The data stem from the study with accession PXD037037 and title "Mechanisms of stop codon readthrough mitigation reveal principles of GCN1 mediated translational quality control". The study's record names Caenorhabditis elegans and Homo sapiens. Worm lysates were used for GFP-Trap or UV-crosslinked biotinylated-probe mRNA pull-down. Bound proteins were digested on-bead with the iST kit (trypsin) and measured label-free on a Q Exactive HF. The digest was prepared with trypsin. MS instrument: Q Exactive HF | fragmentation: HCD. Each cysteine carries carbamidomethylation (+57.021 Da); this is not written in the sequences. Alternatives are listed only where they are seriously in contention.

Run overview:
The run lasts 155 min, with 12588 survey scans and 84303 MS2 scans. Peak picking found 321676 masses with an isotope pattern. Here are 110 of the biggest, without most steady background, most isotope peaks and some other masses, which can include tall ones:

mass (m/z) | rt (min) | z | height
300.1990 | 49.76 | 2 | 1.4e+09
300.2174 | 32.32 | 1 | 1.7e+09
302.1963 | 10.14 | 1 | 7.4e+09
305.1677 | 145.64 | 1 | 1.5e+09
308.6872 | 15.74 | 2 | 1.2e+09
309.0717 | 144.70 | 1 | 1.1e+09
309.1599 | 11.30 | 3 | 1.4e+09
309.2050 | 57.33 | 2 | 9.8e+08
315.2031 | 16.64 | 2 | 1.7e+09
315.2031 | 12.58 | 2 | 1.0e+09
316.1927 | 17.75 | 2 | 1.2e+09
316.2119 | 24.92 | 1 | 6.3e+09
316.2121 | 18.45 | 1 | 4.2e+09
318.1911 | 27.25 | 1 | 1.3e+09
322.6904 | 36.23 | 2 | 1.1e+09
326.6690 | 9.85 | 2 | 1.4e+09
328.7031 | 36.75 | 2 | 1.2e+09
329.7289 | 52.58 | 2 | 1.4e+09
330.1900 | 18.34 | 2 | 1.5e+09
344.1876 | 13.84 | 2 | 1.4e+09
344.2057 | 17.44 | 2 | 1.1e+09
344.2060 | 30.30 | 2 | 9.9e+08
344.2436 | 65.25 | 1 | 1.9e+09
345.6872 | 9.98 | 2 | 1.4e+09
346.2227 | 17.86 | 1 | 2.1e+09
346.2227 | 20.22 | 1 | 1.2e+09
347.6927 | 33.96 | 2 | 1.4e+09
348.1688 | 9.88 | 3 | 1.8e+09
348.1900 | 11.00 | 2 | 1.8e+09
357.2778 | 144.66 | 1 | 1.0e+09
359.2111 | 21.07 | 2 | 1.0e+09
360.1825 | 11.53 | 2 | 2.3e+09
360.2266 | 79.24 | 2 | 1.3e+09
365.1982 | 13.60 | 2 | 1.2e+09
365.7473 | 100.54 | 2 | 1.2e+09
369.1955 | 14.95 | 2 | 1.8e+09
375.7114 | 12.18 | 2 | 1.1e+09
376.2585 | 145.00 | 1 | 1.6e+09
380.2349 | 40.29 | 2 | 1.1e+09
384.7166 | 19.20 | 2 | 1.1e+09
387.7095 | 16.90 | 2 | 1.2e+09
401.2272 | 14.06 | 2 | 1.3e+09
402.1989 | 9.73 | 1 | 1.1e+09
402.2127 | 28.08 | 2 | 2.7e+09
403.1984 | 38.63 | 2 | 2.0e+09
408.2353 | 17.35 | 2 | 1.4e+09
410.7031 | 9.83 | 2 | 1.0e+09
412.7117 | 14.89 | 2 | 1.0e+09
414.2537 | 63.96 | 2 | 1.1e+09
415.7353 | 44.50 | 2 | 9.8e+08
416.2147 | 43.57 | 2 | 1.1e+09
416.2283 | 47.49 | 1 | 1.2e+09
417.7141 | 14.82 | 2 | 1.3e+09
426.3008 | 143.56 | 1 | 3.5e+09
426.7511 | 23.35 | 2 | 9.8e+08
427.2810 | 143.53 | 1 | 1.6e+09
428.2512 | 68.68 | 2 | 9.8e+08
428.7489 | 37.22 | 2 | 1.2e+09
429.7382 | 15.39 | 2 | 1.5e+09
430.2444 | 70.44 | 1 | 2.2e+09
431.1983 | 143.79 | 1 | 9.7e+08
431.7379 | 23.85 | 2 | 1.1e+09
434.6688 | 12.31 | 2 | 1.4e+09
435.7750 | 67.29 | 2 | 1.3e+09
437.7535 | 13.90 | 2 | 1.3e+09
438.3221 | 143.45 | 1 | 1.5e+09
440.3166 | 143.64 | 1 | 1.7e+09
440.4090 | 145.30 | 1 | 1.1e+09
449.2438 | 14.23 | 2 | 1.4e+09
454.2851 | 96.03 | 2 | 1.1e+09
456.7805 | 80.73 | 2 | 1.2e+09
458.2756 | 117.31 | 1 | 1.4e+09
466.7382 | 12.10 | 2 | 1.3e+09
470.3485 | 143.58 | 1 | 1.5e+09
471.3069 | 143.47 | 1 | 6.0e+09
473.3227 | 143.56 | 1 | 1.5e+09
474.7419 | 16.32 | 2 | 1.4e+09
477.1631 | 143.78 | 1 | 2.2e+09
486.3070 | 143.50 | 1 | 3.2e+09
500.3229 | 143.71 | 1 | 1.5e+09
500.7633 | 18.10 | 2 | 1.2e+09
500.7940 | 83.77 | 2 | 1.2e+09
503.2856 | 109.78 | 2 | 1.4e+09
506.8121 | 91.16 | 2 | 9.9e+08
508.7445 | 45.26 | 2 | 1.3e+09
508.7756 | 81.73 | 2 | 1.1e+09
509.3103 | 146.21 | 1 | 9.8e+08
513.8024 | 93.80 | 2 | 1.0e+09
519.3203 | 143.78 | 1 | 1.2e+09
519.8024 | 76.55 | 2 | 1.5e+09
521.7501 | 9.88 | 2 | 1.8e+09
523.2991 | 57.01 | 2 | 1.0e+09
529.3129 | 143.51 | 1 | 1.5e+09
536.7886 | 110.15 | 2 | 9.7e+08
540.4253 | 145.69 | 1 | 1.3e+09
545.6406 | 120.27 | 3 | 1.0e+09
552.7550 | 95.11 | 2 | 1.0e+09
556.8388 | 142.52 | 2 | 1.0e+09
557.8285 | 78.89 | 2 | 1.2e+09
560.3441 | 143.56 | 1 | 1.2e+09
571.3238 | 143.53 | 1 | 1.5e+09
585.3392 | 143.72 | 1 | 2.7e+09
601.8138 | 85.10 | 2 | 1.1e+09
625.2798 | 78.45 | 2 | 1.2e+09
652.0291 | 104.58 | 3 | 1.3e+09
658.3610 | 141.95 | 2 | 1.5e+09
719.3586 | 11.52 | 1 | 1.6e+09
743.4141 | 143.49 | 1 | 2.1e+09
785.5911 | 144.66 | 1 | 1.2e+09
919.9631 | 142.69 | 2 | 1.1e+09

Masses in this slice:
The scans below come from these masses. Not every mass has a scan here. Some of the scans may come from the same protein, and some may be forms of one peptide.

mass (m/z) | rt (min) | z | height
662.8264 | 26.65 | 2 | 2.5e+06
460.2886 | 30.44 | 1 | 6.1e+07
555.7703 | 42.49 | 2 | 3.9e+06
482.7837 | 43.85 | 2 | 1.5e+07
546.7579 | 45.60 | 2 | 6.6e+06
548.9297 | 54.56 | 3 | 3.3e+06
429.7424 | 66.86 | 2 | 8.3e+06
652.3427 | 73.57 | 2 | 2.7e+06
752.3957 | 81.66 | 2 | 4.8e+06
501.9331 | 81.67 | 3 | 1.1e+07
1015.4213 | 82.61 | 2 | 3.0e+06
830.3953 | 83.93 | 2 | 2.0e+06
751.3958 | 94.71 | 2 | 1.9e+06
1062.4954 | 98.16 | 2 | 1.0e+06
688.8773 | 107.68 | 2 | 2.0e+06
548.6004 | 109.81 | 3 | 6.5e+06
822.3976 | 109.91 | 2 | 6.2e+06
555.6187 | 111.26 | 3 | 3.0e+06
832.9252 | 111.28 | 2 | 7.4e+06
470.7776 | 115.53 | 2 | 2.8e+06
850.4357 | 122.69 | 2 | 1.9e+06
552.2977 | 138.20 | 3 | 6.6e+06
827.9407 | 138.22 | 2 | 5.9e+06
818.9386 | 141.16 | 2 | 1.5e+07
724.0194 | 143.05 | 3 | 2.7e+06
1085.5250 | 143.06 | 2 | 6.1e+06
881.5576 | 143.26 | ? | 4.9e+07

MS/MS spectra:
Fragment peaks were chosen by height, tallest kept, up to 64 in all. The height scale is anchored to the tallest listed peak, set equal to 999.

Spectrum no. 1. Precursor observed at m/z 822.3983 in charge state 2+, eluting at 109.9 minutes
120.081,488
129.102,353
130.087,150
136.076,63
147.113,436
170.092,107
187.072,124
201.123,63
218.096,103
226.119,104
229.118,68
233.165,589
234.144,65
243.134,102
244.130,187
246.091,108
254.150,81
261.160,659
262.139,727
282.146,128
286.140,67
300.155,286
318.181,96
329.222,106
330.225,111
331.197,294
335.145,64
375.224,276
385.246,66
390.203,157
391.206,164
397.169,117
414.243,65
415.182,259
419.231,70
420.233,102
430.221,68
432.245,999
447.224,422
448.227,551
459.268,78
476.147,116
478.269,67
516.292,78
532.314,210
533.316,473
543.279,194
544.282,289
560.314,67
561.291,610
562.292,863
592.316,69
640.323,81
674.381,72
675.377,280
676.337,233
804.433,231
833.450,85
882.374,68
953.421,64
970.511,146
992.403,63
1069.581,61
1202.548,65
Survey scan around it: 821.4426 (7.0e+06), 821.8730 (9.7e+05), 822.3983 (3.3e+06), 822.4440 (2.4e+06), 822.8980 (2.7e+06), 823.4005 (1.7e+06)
Peak assignments: 147.113 (y1), 234.144 (y2), 331.197 (y3), 478.269 (y4), 592.316 (y5), 833.450 (y8), 970.511 (y9), 1069.581 (y10), 246.091 (b2), 476.147 (b4), 882.374 (b8), 953.421 (b9), 129.102 (y1-18), 130.087 (y1-17), 397.169 (b7-18^2), 218.096 (a2), 120.081 (imm(F))
Rank 1: NMDDVVHAAVNFPSK (99%)
Source protein: GTP-binding protein cgp-1 (cgp-1, Q18905)

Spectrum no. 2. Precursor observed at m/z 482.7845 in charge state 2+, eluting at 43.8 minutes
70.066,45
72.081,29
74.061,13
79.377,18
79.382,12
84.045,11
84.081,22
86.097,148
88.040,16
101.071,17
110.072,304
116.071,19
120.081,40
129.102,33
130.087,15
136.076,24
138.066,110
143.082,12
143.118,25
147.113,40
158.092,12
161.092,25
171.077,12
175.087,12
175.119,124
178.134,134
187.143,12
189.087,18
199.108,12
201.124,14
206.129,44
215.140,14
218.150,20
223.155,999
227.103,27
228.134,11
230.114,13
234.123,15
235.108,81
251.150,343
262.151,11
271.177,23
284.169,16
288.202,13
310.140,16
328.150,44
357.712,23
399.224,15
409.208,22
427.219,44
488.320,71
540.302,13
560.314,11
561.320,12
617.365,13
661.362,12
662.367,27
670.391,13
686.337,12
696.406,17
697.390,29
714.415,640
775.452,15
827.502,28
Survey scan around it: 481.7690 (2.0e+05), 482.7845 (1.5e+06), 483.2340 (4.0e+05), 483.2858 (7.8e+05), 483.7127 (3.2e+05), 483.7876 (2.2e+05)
Peak assignments: 175.119 (y1), 288.202 (y2), 488.320 (y4), 617.365 (y5), 714.415 (y6), 357.712 (y6^2), 827.502 (y7), 251.150 (b2), 158.092 (y1-17), 271.177 (y2-17), 696.406 (y6-18), 697.390 (y6-17), 223.155 (a2), 199.108 (int(PE-28)), 201.124 (int(TV)), 227.103 (int(PE)), 310.140 (int(PET-18)), 328.150 (int(PET)), 427.219 (int(PETV)), 540.302 (int(PETVI)), 70.066 (imm(P)), 72.081 (imm(V)), 74.061 (imm(T)), 84.045 (imm(E-18)), 86.097 (imm(L/I)), 110.072 (imm(H))
Rank 1: HIPETVIR (99%)
Source protein: Probable phospholipid-transporting ATPase tat-5 (tat-5, G5EBH1)

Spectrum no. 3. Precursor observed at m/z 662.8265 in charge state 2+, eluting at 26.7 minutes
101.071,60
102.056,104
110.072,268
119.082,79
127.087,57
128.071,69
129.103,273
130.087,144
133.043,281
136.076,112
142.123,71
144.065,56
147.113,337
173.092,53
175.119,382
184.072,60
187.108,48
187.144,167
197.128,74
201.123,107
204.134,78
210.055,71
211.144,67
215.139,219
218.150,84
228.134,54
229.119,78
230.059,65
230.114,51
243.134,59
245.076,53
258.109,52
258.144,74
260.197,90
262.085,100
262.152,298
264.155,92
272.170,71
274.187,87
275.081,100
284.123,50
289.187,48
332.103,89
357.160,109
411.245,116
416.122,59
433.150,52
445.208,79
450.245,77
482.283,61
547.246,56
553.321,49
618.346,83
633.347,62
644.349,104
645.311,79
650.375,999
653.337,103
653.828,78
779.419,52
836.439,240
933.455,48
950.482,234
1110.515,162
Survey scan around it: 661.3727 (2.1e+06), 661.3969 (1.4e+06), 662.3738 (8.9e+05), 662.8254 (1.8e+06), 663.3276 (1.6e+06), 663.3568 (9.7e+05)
Peak assignments: 175.119 (y1), 274.187 (y2), 411.245 (y3), 482.283 (y4), 553.321 (y5), 650.375 (y6), 779.419 (y7), 836.439 (y8), 950.482 (y9), 1110.515 (y10), 215.139 (b2), 633.347 (y6-17), 933.455 (y9-17), 547.246 (y10-17^2), 197.128 (b2-18), 357.160 (b3-18), 187.144 (a2), 262.085 (int(TC)), 275.081 (int(CN)), 284.123 (int(GEP)), 332.103 (int(CNG)), 433.150 (int(TCNG)), 102.056 (imm(E)), 110.072 (imm(H)), 133.043 (imm(C(cam)))
Rank 1: LTCNGEPAAHVR (99%)
Source protein: Transthyretin-like family protein (ttr-59, H2KYJ2)

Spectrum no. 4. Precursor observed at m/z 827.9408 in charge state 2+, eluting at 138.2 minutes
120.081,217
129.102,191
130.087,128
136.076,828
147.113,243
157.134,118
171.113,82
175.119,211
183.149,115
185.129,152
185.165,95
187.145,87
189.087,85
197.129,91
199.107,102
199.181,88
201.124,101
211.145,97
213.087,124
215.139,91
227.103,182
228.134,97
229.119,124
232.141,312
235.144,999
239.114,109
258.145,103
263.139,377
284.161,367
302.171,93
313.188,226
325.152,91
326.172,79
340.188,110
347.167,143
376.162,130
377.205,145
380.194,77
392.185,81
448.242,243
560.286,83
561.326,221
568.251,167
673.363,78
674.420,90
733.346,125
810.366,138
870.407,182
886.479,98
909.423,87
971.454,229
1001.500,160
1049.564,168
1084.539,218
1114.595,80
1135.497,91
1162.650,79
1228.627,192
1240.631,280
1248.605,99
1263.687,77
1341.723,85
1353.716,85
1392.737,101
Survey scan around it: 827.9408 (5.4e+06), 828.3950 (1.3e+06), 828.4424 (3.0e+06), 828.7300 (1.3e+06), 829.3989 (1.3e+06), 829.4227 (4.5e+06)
Peak assignments: 175.119 (y1), 232.141 (y2), 347.167 (y3), 733.346 (y7), 870.407 (y8), 971.454 (y9), 1084.539 (y10), 1240.631 (y12), 1353.716 (y13), 189.087 (b2), 302.171 (b3), 284.161 (b3-18)
Rank 1: STLLGVLTHSALDDGR (99%)
Source protein: GTP-binding protein cgp-1 (cgp-1, Q18905)
Looks chimeric with: YVETLNNFIIATEK [z=2] - 147.113 (y1), 263.139 (b2), 377.205 (y3), 392.185 (b3), 448.242 (y4), 561.326 (y5), 1049.564 (y9), 1162.650 (y10), 1392.737 (y12)

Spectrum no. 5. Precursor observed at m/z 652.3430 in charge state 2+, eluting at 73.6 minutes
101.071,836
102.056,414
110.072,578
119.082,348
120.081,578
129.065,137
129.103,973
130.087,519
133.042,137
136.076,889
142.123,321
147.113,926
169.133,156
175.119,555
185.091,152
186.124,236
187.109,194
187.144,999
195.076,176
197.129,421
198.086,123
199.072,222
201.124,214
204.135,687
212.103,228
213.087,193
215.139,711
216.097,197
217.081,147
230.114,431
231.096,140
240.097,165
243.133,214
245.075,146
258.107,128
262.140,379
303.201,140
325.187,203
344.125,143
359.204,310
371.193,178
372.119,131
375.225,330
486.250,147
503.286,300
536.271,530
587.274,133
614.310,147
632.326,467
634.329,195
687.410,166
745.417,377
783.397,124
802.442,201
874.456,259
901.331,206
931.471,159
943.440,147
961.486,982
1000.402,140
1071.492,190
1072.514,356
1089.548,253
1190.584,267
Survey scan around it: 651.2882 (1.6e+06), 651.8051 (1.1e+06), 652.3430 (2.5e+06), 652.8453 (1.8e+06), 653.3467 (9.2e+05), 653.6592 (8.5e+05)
Peak assignments: 147.113 (y1), 262.140 (y2), 375.225 (y3), 503.286 (y4), 632.326 (y5), 745.417 (y6), 874.456 (y7), 961.486 (y8), 1089.548 (y9), 1190.584 (y10), 215.139 (b2), 129.103 (y1-18), 130.087 (y1-17), 614.310 (y5-18), 1072.514 (y9-17), 536.271 (y9-18^2), 197.129 (b2-18), 325.187 (b3-18), 783.397 (b7-18), 187.144 (a2), 198.086 (int(QS-18)), 199.072 (int(SE-18)), 212.103 (int(TQ-18)), 216.097 (int(QS)), 217.081 (int(SE)), 230.114 (int(TQ)), 240.097 (int(EQ-18)), 243.133 (int(EI)), 258.107 (int(EQ)), 371.193 (int(IEQ)), 101.071 (imm(Q)), 102.056 (imm(E))
Rank 1: ITQSEIEQLDK (99%)
Source protein: E3 ubiquitin-protein transferase MAEA (maea-1, O18188)

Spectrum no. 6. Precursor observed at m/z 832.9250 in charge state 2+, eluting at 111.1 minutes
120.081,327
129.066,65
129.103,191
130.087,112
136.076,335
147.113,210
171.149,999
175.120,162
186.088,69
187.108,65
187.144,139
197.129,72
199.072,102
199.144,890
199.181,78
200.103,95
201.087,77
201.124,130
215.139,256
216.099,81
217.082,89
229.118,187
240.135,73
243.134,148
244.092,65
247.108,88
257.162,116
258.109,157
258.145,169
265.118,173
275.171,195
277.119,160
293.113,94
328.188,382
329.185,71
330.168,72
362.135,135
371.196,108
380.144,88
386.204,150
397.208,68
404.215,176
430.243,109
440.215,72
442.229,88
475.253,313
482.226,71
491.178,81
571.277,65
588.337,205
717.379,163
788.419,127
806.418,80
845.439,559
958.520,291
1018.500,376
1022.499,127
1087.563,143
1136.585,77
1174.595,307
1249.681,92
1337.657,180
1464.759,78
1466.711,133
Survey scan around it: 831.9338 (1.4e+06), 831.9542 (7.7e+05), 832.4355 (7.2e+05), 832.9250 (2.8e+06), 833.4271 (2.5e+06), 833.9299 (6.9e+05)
Peak assignments: 147.113 (y1), 275.171 (y2), 404.215 (y3), 475.253 (y4), 588.337 (y5), 717.379 (y6), 788.419 (y7), 845.439 (y8), 958.520 (y9), 1087.563 (y10), 1174.595 (y11), 1337.657 (y12), 1466.711 (y13), 199.144 (b2), 328.188 (b3), 129.103 (y1-18), 130.087 (y1-17), 257.162 (y2-18), 258.145 (y2-17), 386.204 (y3-18), 171.149 (a2), 129.066 (int(GA)), 199.072 (int(SE-18)), 201.087 (int(AE)), 201.124 (int(VE-28)), 215.139 (int(EL-28)), 217.082 (int(SE)), 229.118 (int(VE)), 243.134 (int(EL)), 258.109 (int(EQ)), 265.118 (int(EY-28)), 293.113 (int(EY)), 330.168 (int(SEL)), 362.135 (int(EYS-18)), 371.196 (int(ELGA)), 380.144 (int(EYS)), 442.229 (int(LAEQ)), 136.076 (imm(Y))
Rank 1: VVEYSELGAELAEQK (99%)
Source protein: Probable UDP-N-acetylglucosamine pyrophosphorylase (C36A4.4, Q18493)

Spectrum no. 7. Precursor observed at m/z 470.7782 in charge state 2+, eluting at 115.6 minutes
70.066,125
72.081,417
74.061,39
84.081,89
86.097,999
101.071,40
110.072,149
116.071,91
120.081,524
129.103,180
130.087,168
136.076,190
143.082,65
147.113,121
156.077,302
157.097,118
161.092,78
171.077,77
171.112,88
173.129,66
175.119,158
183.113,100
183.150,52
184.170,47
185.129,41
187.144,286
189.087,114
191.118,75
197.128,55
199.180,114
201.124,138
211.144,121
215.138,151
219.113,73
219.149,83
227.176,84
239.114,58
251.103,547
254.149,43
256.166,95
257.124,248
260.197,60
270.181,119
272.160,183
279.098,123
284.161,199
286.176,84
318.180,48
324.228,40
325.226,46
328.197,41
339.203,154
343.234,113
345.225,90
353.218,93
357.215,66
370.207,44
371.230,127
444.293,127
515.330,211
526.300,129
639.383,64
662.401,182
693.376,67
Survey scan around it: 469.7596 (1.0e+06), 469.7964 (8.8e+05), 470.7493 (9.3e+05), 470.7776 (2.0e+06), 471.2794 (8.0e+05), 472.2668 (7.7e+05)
Relative to scan 4, this peptide measures about 714.33 Da lighter. The peaks in common include scan 4's b2. Moved by the same mass: scan 4's y8 to 156.077 (y1 here), y9 to 257.124 (y2 here), y10 to 370.207 (y3 here), y12 to 526.300 (y5 here), y13 to 639.383 (y6 here).
Peak assignments: 156.077 (y1), 257.124 (y2), 370.207 (y3), 526.300 (y5), 639.383 (y6), 189.087 (b2), 239.114 (y2-18), 171.077 (b2-18), 284.161 (b3-18), 161.092 (a2), 270.181 (int(LGV)), 371.230 (int(GVLT)), 72.081 (imm(V)), 74.061 (imm(T)), 86.097 (imm(L/I)), 110.072 (imm(H))
Rank 1: STLLGVLTH (99%)
Source protein: GTP-binding protein cgp-1 (cgp-1, Q18905) (or a close relative)

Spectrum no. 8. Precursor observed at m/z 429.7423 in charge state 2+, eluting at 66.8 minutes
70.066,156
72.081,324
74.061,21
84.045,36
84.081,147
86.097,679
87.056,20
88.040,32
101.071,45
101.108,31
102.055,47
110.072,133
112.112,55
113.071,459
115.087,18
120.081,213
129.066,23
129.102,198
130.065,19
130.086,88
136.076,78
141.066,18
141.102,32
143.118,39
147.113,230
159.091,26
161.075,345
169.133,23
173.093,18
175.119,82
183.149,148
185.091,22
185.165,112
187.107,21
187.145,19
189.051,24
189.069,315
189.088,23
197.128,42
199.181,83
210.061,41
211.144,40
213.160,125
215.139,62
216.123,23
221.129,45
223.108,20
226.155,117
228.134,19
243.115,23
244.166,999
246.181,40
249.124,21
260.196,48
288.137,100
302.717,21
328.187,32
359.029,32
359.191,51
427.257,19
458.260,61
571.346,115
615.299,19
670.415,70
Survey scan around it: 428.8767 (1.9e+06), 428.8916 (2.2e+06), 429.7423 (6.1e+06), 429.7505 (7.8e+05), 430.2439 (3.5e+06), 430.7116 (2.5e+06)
Peak assignments: 147.113 (y1), 244.166 (y2), 359.191 (y3), 458.260 (y4), 571.346 (y5), 670.415 (y6), 189.069 (b2), 288.137 (b3), 129.102 (y1-18), 130.086 (y1-17), 226.155 (y2-18), 161.075 (a2), 185.165 (int(VL-28)), 213.160 (int(VL)), 328.187 (int(LVD)), 427.257 (int(VLVD)), 70.066 (imm(P)), 72.081 (imm(V)), 84.081 (imm(K-17)), 86.097 (imm(L/I)), 88.040 (imm(D)), 101.108 (imm(K))
Rank 1: GMVLVDPK (99%)
Source protein: GTP-binding protein cgp-1 (cgp-1, Q18905)

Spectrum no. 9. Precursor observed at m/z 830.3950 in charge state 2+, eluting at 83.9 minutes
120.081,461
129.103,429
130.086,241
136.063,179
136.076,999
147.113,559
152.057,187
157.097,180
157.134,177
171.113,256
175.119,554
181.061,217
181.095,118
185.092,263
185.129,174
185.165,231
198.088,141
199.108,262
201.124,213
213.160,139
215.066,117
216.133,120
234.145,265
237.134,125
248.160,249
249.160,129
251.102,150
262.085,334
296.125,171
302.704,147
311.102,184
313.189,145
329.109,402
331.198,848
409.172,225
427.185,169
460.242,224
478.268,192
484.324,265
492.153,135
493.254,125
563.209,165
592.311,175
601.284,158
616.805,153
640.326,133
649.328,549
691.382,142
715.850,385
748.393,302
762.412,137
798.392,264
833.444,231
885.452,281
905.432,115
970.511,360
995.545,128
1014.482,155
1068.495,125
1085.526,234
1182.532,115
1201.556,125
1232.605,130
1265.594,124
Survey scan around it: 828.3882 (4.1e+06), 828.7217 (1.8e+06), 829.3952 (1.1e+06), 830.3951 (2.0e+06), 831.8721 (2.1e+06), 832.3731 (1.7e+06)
Against scan 1, the neutral mass is about 15.99 Da heavier. Shared peaks include that scan's y1, y2, y3, y4, y5, y8 and y9. Shifted by that mass: that scan's b2 to 262.085.
Peak assignments: 147.113 (y1), 234.145 (y2), 331.198 (y3), 478.268 (y4), 592.311 (y5), 691.382 (y6), 762.412 (y7), 833.444 (y8), 970.511 (y9), 262.085 (b2), 1068.495 (b10), 1182.532 (b11), 129.103 (y1-18), 130.086 (y1-17), 216.133 (y2-18), 313.189 (y3-18), 198.088 (b2-64), 1265.594 (b12-64), 798.392 (p-64^2), 120.081 (imm(F))
Rank 1: NM(+15.99)DDVVHAAVNFPSK (99%)
Source protein: GTP-binding protein cgp-1 (cgp-1, Q18905)

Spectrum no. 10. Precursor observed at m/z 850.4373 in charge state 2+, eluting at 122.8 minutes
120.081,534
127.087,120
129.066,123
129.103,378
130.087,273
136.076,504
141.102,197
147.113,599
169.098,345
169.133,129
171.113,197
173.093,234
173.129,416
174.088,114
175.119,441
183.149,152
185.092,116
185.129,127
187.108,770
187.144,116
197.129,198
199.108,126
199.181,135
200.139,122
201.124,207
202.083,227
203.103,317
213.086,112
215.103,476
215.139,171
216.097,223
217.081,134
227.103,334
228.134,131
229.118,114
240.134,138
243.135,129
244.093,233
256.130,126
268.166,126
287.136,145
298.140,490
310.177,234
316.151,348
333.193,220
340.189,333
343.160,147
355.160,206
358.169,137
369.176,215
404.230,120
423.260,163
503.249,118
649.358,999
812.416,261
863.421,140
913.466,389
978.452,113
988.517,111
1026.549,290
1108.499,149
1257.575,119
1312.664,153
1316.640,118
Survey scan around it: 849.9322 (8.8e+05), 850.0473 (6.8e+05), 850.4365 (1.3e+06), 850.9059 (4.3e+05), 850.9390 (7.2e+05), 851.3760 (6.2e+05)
Peak assignments: 147.113 (y1), 310.177 (y2), 423.260 (y3), 649.358 (y5), 812.416 (y6), 913.466 (y7), 1026.549 (y8), 1312.664 (y11), 215.103 (b2), 316.151 (b3), 129.103 (y1-18), 130.087 (y1-17), 298.140 (b3-18), 369.176 (b4-18), 187.108 (a2), 173.093 (int(TA)), 173.129 (int(VT-28)), 185.129 (int(AL)), 187.144 (int(LT-28)), 197.129 (int(LT-18)), 199.108 (int(PE-28)), 201.124 (int(VT)), 215.139 (int(LT)), 216.097 (int(TN)), 227.103 (int(PE)), 243.135 (int(EL)), 287.136 (int(ATN)), 340.189 (int(PEL)), 358.169 (int(ATNA)), 503.249 (int(YPEL)), 136.076 (imm(Y))
Rank 1: DVTATNALTYPELYK at M+1 (99%)
Source protein: Probable phospholipid-transporting ATPase tat-5 (tat-5, G5EBH1)

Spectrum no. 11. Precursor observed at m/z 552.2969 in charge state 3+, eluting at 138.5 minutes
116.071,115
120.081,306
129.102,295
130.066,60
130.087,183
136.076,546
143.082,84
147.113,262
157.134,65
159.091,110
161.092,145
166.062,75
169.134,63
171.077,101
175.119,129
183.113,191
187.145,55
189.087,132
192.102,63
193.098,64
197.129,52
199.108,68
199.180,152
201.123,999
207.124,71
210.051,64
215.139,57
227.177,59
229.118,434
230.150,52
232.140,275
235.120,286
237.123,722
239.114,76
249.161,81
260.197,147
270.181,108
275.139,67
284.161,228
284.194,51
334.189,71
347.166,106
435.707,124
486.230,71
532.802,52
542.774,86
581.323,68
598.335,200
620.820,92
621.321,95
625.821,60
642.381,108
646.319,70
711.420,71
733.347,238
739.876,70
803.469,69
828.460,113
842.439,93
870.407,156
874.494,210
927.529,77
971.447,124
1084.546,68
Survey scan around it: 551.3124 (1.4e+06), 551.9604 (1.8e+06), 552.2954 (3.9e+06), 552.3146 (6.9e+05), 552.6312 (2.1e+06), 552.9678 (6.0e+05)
The same neutral mass as scan 4, in a different charge state and at about the same time. Recurring here: scan 4's b2, y1, y2, y3, y7, y8, y9 and y10.
Peak assignments: 175.119 (y1), 232.140 (y2), 347.166 (y3), 646.319 (y6), 733.347 (y7), 870.407 (y8), 435.707 (y8^2), 971.447 (y9), 486.230 (y9^2), 1084.546 (y10), 542.774 (y10^2), 620.820 (y12^2), 189.087 (b2), 171.077 (b2-18), 284.161 (b3-18), 161.092 (a2), 270.181 (int(LGV)), 284.194 (int(LLG)), 621.321 (y12^2+i)
Rank 1: STLLGVLTHSALDDGR (99%)
Source protein: GTP-binding protein cgp-1 (cgp-1, Q18905)

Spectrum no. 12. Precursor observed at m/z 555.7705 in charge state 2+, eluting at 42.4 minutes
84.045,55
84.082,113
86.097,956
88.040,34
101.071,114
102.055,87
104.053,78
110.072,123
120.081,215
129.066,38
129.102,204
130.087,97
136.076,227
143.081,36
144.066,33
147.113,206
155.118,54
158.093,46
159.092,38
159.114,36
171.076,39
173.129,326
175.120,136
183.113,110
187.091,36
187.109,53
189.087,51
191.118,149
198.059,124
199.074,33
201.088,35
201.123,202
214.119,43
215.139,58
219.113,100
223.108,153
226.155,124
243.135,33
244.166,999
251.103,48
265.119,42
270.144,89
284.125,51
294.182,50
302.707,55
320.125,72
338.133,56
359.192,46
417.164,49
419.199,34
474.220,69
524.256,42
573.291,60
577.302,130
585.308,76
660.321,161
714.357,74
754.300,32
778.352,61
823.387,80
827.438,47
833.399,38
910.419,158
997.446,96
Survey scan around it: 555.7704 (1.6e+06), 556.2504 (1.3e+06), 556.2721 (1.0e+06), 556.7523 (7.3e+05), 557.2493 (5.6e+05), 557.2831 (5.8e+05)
Peak assignments: 147.113 (y1), 244.166 (y2), 359.192 (y3), 474.220 (y4), 573.291 (y5), 660.321 (y6), 823.387 (y7), 910.419 (y8), 997.446 (y9), 201.123 (b2), 129.102 (y1-18), 130.087 (y1-17), 226.155 (y2-18), 183.113 (b2-18), 270.144 (b3-18), 173.129 (a2), 159.114 (int(SV-28)), 187.109 (int(SV)), 223.108 (int(SY-28)), 251.103 (int(SY)), 320.125 (int(SSY-18)), 338.133 (int(SSY)), 417.164 (int(SVDD)), 84.082 (imm(K-17)), 86.097 (imm(L/I)), 88.040 (imm(D)), 136.076 (imm(Y))
Rank 1: LSSYSVDDPK (99%)
Source protein: Tubulin--tyrosine ligase-like protein 12 (ttll-12, Q09512)

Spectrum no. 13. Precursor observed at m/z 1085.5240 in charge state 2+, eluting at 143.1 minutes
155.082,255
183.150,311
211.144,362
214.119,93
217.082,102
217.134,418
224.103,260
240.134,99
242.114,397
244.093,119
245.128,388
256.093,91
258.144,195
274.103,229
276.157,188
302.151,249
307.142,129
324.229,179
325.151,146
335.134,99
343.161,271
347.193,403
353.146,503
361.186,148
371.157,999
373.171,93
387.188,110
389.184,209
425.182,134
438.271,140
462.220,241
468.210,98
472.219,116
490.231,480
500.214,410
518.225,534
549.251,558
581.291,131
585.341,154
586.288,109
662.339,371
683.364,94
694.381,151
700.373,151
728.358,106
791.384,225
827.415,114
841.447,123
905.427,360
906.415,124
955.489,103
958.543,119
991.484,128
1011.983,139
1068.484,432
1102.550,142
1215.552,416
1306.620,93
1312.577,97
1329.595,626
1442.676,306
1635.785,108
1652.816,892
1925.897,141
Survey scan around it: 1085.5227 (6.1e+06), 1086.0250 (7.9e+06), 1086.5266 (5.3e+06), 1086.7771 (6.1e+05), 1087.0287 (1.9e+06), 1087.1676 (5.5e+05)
Peak assignments: 276.157 (y2), 347.193 (y3), 462.220 (y4), 549.251 (y5), 662.339 (y6), 791.384 (y7), 905.427 (y8), 1068.484 (y9), 1215.552 (y10), 1329.595 (y11), 1442.676 (y12), 1652.816 (y14), 1925.897 (y17), 1011.983 (y18^2), 245.128 (b2), 302.151 (b3), 389.184 (b4), 518.225 (b5), 728.358 (b7), 841.447 (b8), 955.489 (b9), 1102.550 (b10), 258.144 (y2-18), 1312.577 (y11-17), 1635.785 (y14-17), 500.214 (b5-18), 217.134 (a2), 361.186 (a4), 490.231 (a5), 155.082 (int(PG)), 183.150 (int(PL-28)), 211.144 (int(PL)), 217.082 (int(SE)), 224.103 (int(PGS-18)), 242.114 (int(PGS)), 244.093 (int(NE)), 256.093 (int(GSE-18)), 274.103 (int(GSE)), 324.229 (int(PLL)), 371.157 (int(PGSE)), 387.188 (int(LSDA)), 425.182 (int(NFY)), 438.271 (int(PLLN)), 468.210 (int(PGSEP)), 581.291 (int(PGSEPL)), 585.341 (int(PLLNF))
Rank 1: FPGSEPLLNFYNELSDAEK (99%)
Source protein: Probable UDP-N-acetylglucosamine pyrophosphorylase (C36A4.4, Q18493)

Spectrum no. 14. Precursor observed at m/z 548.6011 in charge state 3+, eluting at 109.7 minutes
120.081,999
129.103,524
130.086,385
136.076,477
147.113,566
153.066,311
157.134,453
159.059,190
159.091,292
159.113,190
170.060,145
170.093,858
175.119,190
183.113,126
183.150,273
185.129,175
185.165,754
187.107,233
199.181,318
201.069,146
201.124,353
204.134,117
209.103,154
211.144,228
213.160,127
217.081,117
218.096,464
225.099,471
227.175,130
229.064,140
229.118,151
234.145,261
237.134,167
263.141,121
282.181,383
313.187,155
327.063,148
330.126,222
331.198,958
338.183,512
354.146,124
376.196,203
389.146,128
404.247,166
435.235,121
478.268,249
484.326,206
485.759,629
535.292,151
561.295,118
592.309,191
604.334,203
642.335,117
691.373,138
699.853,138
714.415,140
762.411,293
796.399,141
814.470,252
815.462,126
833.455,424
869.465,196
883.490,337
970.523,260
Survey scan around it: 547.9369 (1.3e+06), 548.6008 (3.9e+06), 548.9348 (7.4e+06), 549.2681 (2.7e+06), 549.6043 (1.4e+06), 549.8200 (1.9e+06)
The same neutral mass as scan 1, at another charge and at about the same time. Recurring here: that scan's y1, y2, y3, y4, y5, y8 and y9.
Peak assignments: 147.113 (y1), 234.145 (y2), 331.198 (y3), 478.268 (y4), 592.309 (y5), 691.373 (y6), 762.411 (y7), 833.455 (y8), 970.523 (y9), 485.759 (y9^2), 535.292 (y10^2), 642.335 (y12^2), 699.853 (y13^2), 129.103 (y1-18), 130.086 (y1-17), 313.187 (y3-18), 229.064 (b2-17), 218.096 (a2), 120.081 (imm(F))
Rank 1: NMDDVVHAAVNFPSK (99%)
Source protein: GTP-binding protein cgp-1 (cgp-1, Q18905)

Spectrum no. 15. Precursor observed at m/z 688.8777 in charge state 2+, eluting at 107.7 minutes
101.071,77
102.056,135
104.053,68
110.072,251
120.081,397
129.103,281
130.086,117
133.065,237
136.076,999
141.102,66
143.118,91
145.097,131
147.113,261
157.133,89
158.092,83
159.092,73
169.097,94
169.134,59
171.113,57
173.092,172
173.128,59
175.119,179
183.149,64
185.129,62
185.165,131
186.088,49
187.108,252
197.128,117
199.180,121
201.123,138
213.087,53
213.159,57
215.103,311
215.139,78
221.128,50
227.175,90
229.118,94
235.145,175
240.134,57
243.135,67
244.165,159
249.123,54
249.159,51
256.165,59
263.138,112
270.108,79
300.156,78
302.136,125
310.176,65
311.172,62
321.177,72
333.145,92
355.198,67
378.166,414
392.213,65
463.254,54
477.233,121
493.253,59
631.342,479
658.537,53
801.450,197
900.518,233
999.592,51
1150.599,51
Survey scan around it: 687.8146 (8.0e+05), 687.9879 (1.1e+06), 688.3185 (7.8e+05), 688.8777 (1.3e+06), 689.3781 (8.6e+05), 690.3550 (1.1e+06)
Peak assignments: 147.113 (y1), 321.177 (y3), 392.213 (y4), 463.254 (y5), 631.342 (y7), 801.450 (y9), 900.518 (y10), 999.592 (y11), 215.103 (b2), 378.166 (b3), 477.233 (b4), 129.103 (y1-18), 130.086 (y1-17), 187.108 (a2), 141.102 (int(PA-28)), 143.118 (int(GI-28)), 169.097 (int(PA)), 171.113 (int(GI)), 235.145 (int(VY-28)), 240.134 (int(PAA)), 256.165 (int(VVG)), 263.138 (int(VY)), 311.172 (int(PAAA)), 136.076 (imm(Y))
Rank 1: DVYVVGIPAAASSK (99%)
Source protein: Lysozyme-like protein 1 (lys-1, O62415)

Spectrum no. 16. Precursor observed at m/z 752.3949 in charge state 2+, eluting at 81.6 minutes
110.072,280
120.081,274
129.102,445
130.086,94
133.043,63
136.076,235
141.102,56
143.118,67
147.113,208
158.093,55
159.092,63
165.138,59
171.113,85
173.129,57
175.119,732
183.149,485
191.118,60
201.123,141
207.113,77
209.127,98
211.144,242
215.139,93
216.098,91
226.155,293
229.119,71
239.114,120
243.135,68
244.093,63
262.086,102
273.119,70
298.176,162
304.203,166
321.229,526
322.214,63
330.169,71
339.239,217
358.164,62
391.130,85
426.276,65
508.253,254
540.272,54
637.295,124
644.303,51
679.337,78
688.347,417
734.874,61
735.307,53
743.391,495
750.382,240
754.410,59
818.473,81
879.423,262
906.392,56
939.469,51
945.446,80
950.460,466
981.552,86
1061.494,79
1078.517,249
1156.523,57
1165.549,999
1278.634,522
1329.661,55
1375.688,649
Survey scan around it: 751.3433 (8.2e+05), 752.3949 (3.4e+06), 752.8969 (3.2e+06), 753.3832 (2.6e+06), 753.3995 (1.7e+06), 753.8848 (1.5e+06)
Peak assignments: 175.119 (y1), 508.253 (y4), 637.295 (y5), 750.382 (y6), 879.423 (y7), 950.460 (y8), 1078.517 (y9), 1165.549 (y10), 1278.634 (y11), 1375.688 (y12), 688.347 (y12^2), 226.155 (b2), 339.239 (b3), 426.276 (b4), 754.410 (b7), 1329.661 (b12), 158.093 (y1-17), 273.119 (y2-17), 1061.494 (y9-17), 679.337 (y12-18^2), 209.127 (b2-17), 321.229 (b3-18), 322.214 (b3-17), 743.391 (p-18^2), 173.129 (int(LS-28)), 183.149 (int(PL-28)), 201.123 (int(LS)), 211.144 (int(PL)), 215.139 (int(EL-28)), 216.098 (int(SQ)), 243.135 (int(EL)), 298.176 (int(PLS)), 120.081 (imm(F))
Rank 1: KPLSQAELEAFDR (99%)
Source protein: Probable phospholipid-transporting ATPase tat-5 (tat-5, G5EBH1)

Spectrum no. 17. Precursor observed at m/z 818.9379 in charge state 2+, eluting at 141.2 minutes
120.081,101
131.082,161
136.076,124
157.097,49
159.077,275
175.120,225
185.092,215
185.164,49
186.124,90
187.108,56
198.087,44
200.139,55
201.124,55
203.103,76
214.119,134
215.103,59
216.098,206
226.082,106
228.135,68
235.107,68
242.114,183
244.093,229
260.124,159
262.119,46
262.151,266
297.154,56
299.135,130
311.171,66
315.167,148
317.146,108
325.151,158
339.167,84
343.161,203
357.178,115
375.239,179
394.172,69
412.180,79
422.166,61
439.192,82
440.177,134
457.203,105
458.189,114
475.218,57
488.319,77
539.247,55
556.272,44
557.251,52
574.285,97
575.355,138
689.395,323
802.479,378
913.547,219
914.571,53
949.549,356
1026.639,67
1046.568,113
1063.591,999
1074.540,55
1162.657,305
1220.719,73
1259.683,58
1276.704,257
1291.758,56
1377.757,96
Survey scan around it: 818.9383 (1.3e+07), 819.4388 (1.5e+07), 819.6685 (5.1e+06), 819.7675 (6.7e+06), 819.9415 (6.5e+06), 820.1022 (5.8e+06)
Peak assignments: 175.120 (y1), 262.151 (y2), 375.239 (y3), 488.319 (y4), 575.355 (y5), 689.395 (y6), 802.479 (y7), 949.549 (y8), 1063.591 (y9), 1162.657 (y10), 1276.704 (y11), 1377.757 (y12), 159.077 (b2), 260.124 (b3), 475.218 (b5), 574.285 (b6), 1046.568 (y9-17), 1259.683 (y11-17), 242.114 (b3-18), 343.161 (b4-18), 457.203 (b5-18), 458.189 (b5-17), 556.272 (b6-18), 557.251 (b6-17), 131.082 (a2), 185.092 (int(TT-18)), 186.124 (int(NV-28)), 198.087 (int(TN-18)), 200.139 (int(LN-28)), 201.124 (int(SI)), 203.103 (int(TT)), 214.119 (int(NV)), 216.098 (int(TN)), 228.135 (int(LN)), 262.119 (int(NF)), 297.154 (int(TNV-18)), 299.135 (int(TTN-18)), 315.167 (int(TNV)), 317.146 (int(TTN)), 120.081 (imm(F))
Rank 1: SATTNVNFLNSIISR (99%)
Source protein: Lysozyme-like protein 1 (lys-1, O62415)

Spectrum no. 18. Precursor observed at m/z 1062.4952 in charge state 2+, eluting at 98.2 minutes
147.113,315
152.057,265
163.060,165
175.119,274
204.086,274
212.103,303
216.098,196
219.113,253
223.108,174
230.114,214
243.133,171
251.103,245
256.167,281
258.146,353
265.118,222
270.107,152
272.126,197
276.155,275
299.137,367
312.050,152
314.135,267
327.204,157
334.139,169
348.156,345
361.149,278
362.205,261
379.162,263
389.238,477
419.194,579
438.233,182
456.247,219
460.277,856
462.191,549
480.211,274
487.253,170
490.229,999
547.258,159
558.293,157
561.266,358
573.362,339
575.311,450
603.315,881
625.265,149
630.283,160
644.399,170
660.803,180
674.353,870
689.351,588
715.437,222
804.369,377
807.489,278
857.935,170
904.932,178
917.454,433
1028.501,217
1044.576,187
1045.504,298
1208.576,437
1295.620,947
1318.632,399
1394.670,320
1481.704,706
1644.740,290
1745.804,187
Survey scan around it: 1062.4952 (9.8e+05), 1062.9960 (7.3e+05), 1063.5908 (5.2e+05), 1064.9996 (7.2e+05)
Peak assignments: 147.113 (y1), 276.155 (y2), 389.238 (y3), 575.311 (y5), 689.351 (y6), 804.369 (y7), 917.454 (y8), 1045.504 (y9), 1208.576 (y10), 1295.620 (y11), 1394.670 (y12), 1481.704 (y13), 1745.804 (y15), 251.103 (b2), 379.162 (b3), 480.211 (b4), 258.146 (y2-18), 1028.501 (y9-17), 361.149 (b3-18), 462.191 (b4-18), 625.265 (b5-18), 223.108 (a2)
Rank 1: YSQTYSVSYQLDNGEIEK (99%)
Source protein: Tubulin--tyrosine ligase-like protein 12 (ttll-12, Q09512)

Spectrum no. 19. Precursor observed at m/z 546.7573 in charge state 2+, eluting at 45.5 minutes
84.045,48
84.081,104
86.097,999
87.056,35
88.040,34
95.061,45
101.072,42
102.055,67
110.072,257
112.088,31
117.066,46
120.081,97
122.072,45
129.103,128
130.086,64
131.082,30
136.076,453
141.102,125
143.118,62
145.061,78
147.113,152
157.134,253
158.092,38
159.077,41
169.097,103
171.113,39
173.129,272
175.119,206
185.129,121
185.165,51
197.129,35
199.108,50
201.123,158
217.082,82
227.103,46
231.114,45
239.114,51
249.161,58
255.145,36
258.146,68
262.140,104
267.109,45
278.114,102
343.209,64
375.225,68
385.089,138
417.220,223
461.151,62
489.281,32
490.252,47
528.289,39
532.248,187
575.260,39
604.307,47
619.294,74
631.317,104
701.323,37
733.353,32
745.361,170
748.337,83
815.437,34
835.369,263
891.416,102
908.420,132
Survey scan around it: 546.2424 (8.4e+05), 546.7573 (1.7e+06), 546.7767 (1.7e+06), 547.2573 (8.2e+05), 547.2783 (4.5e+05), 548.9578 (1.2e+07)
Peak assignments: 147.113 (y1), 262.140 (y2), 375.225 (y3), 490.252 (y4), 619.294 (y5), 748.337 (y6), 835.369 (y7), 145.061 (b2), 258.146 (b3), 129.103 (y1-18), 130.086 (y1-17), 117.066 (a2), 461.151 (int(SEED)), 84.045 (imm(E-18)), 84.081 (imm(K-17)), 86.097 (imm(L/I)), 88.040 (imm(D)), 102.055 (imm(E))
Rank 1: SGLSEEDLDK (99%)
Source protein: GTP-binding protein cgp-1 (cgp-1, Q18905)

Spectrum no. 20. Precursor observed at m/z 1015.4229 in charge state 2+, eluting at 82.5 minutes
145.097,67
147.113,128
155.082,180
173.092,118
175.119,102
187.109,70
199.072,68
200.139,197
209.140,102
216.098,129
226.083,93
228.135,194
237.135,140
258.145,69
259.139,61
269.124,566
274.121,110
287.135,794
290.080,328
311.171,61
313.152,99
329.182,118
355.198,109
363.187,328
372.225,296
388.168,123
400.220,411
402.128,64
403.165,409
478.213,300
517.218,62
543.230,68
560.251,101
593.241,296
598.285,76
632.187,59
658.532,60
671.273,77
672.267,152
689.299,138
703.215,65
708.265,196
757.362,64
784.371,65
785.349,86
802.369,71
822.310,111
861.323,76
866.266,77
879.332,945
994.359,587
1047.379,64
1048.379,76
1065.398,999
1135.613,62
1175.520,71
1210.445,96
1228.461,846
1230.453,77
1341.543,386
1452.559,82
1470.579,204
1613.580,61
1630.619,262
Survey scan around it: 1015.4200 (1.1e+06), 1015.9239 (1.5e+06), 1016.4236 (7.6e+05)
Peak assignments: 147.113 (y1), 363.187 (y3), 478.213 (y4), 593.241 (y5), 708.265 (y6), 822.310 (y7), 879.332 (y8), 994.359 (y9), 1065.398 (y10), 1228.461 (y11), 1341.543 (y12), 671.273 (y12^2), 1470.579 (y13), 1630.619 (y14), 173.092 (b2), 287.135 (b3), 400.220 (b4), 560.251 (b5), 689.299 (b6), 802.369 (b7), 258.145 (y2-18), 861.323 (y8-18), 1047.379 (y10-18), 1048.379 (y10-17), 1210.445 (y11-18), 1452.559 (y13-18), 1613.580 (y14-17), 155.082 (b2-18), 269.124 (b3-18), 543.230 (b5-17), 672.267 (b6-17), 784.371 (b7-18), 785.349 (b7-17), 145.097 (a2), 259.139 (a3), 372.225 (a4), 200.139 (int(NL-28)), 216.098 (int(TN)), 228.135 (int(NL)), 274.121 (int(LC)), 290.080 (int(CE)), 311.171 (int(TNL-18)), 329.182 (int(TNL)), 402.128 (int(DGND)), 403.165 (int(LCE))
Rank 1: ATNLCELYADGNDDDSEK (99%)
Source protein: GTP-binding protein cgp-1 (cgp-1, Q18905)

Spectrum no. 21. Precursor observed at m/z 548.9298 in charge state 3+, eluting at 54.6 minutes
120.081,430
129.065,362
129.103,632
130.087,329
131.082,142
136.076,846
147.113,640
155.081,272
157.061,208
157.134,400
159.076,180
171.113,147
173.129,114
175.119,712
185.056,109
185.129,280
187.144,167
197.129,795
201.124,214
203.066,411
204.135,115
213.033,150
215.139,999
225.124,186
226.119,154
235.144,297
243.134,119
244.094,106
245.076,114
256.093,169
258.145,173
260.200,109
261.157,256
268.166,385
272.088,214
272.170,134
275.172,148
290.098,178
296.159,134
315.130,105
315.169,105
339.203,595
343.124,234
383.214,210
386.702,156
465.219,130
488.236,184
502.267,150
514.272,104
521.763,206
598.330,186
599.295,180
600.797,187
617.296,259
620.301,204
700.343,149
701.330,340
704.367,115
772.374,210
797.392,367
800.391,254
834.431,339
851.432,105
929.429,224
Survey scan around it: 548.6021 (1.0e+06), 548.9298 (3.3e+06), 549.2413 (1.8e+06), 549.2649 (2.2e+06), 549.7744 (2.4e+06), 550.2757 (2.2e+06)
Peak assignments: 147.113 (y1), 261.157 (y2), 131.082 (y2^2), 598.330 (y5), 800.391 (y7), 929.429 (y8), 465.219 (y8^2), 521.763 (y9^2), 600.797 (y11^2), 243.134 (b2), 129.103 (y1-18), 130.087 (y1-17), 225.124 (b2-18), 215.139 (a2), 272.088 (int(SDS-18)), 290.098 (int(SDS)), 315.169 (int(SIN))
Rank 1: EISDSALESDHSINK (99%)
Source protein: Probable UDP-N-acetylglucosamine pyrophosphorylase (C36A4.4, Q18493)

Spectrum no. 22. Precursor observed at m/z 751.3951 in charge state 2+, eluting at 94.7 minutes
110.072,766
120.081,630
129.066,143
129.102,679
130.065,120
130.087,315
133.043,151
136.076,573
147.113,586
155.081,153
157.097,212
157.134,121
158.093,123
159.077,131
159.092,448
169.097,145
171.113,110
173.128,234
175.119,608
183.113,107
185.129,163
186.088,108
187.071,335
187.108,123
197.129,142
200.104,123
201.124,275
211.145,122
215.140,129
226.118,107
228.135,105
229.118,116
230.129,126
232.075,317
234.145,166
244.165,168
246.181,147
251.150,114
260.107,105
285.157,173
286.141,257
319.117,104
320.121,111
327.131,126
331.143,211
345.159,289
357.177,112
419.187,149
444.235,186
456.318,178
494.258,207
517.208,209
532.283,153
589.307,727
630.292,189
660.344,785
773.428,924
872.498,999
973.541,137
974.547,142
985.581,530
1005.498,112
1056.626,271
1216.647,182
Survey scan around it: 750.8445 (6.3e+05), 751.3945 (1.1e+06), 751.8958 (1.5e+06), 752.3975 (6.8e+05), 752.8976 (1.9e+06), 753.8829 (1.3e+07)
Peak assignments: 175.119 (y1), 532.283 (y5), 589.307 (y6), 660.344 (y7), 773.428 (y8), 872.498 (y9), 985.581 (y10), 1056.626 (y11), 1216.647 (y12), 187.071 (b2), 286.141 (b3), 517.208 (b5), 630.292 (b6), 158.093 (y1-17), 159.077 (a2), 186.088 (int(AGG)), 331.143 (int(VCA)), 345.159 (int(CAI)), 133.043 (imm(C(cam)))
Rank 1: GEVCAIVLAGGQATR (99%)
Source protein: Probable UDP-N-acetylglucosamine pyrophosphorylase (C36A4.4, Q18493)

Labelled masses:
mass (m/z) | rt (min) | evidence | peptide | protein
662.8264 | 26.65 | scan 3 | LTCNGEPAAHVR | ttr-59
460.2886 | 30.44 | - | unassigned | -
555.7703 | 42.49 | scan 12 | LSSYSVDDPK | ttll-12
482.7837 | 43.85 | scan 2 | HIPETVIR | tat-5
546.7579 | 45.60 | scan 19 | SGLSEEDLDK | cgp-1
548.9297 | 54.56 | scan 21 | EISDSALESDHSINK | C36A4.4
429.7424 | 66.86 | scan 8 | GMVLVDPK | cgp-1
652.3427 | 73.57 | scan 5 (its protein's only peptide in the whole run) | ITQSEIEQLDK | maea-1 (rests on one peptide)
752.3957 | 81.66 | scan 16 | KPLSQAELEAFDR | tat-5
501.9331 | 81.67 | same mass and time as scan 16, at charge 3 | KPLSQAELEAFDR | tat-5
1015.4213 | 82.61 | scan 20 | ATNLCELYADGNDDDSEK | cgp-1
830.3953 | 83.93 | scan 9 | NM(+15.99)DDVVHAAVNFPSK | cgp-1
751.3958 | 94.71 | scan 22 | GEVCAIVLAGGQATR | C36A4.4
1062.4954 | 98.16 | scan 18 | YSQTYSVSYQLDNGEIEK | ttll-12
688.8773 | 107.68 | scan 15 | DVYVVGIPAAASSK | lys-1
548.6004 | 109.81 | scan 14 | NMDDVVHAAVNFPSK | cgp-1
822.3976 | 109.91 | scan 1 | NMDDVVHAAVNFPSK | cgp-1
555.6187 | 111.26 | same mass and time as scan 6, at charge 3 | VVEYSELGAELAEQK | C36A4.4
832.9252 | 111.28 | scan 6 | VVEYSELGAELAEQK | C36A4.4
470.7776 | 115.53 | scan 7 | STLLGVLTH | cgp-1 (or a close relative)
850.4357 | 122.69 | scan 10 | DVTATNALTYPELYK at M+1 | tat-5
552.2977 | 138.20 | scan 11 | STLLGVLTHSALDDGR | cgp-1
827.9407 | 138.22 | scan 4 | STLLGVLTHSALDDGR | cgp-1
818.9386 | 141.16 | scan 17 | SATTNVNFLNSIISR | lys-1
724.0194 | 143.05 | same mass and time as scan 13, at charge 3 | FPGSEPLLNFYNELSDAEK | C36A4.4
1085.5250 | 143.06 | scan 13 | FPGSEPLLNFYNELSDAEK | C36A4.4
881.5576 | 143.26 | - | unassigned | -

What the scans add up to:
- Scans 1, 4, 7, 8, 9, 11, 14, 19 and 20: 6 peptides of GTP-binding protein cgp-1 (cgp-1, Q18905). These scans cover residues 11-28, 83-92, 154-169, 321-335 and 454-461 of its 613 residues. 1 of the peptides could also come from a close relative.
- Scans 2, 10 and 16: 3 peptides of Probable phospholipid-transporting ATPase tat-5 (tat-5, G5EBH1). These scans cover residues 418-425, 630-642 and 925-939 of its 1074 residues.
- Scans 6, 13, 21 and 22: 4 peptides of Probable UDP-N-acetylglucosamine pyrophosphorylase (C36A4.4, Q18493). These scans cover residues 15-33, 100-114, 302-316 and 466-480 of its 484 residues.
- Scans 12 and 18: 2 peptides of Tubulin--tyrosine ligase-like protein 12 (ttll-12, Q09512). These scans cover residues 160-169 and 183-200 of its 662 residues.
- Scans 15 and 17: 2 peptides of Lysozyme-like protein 1 (lys-1, O62415). These scans cover residues 164-178 and 260-273 of its 298 residues.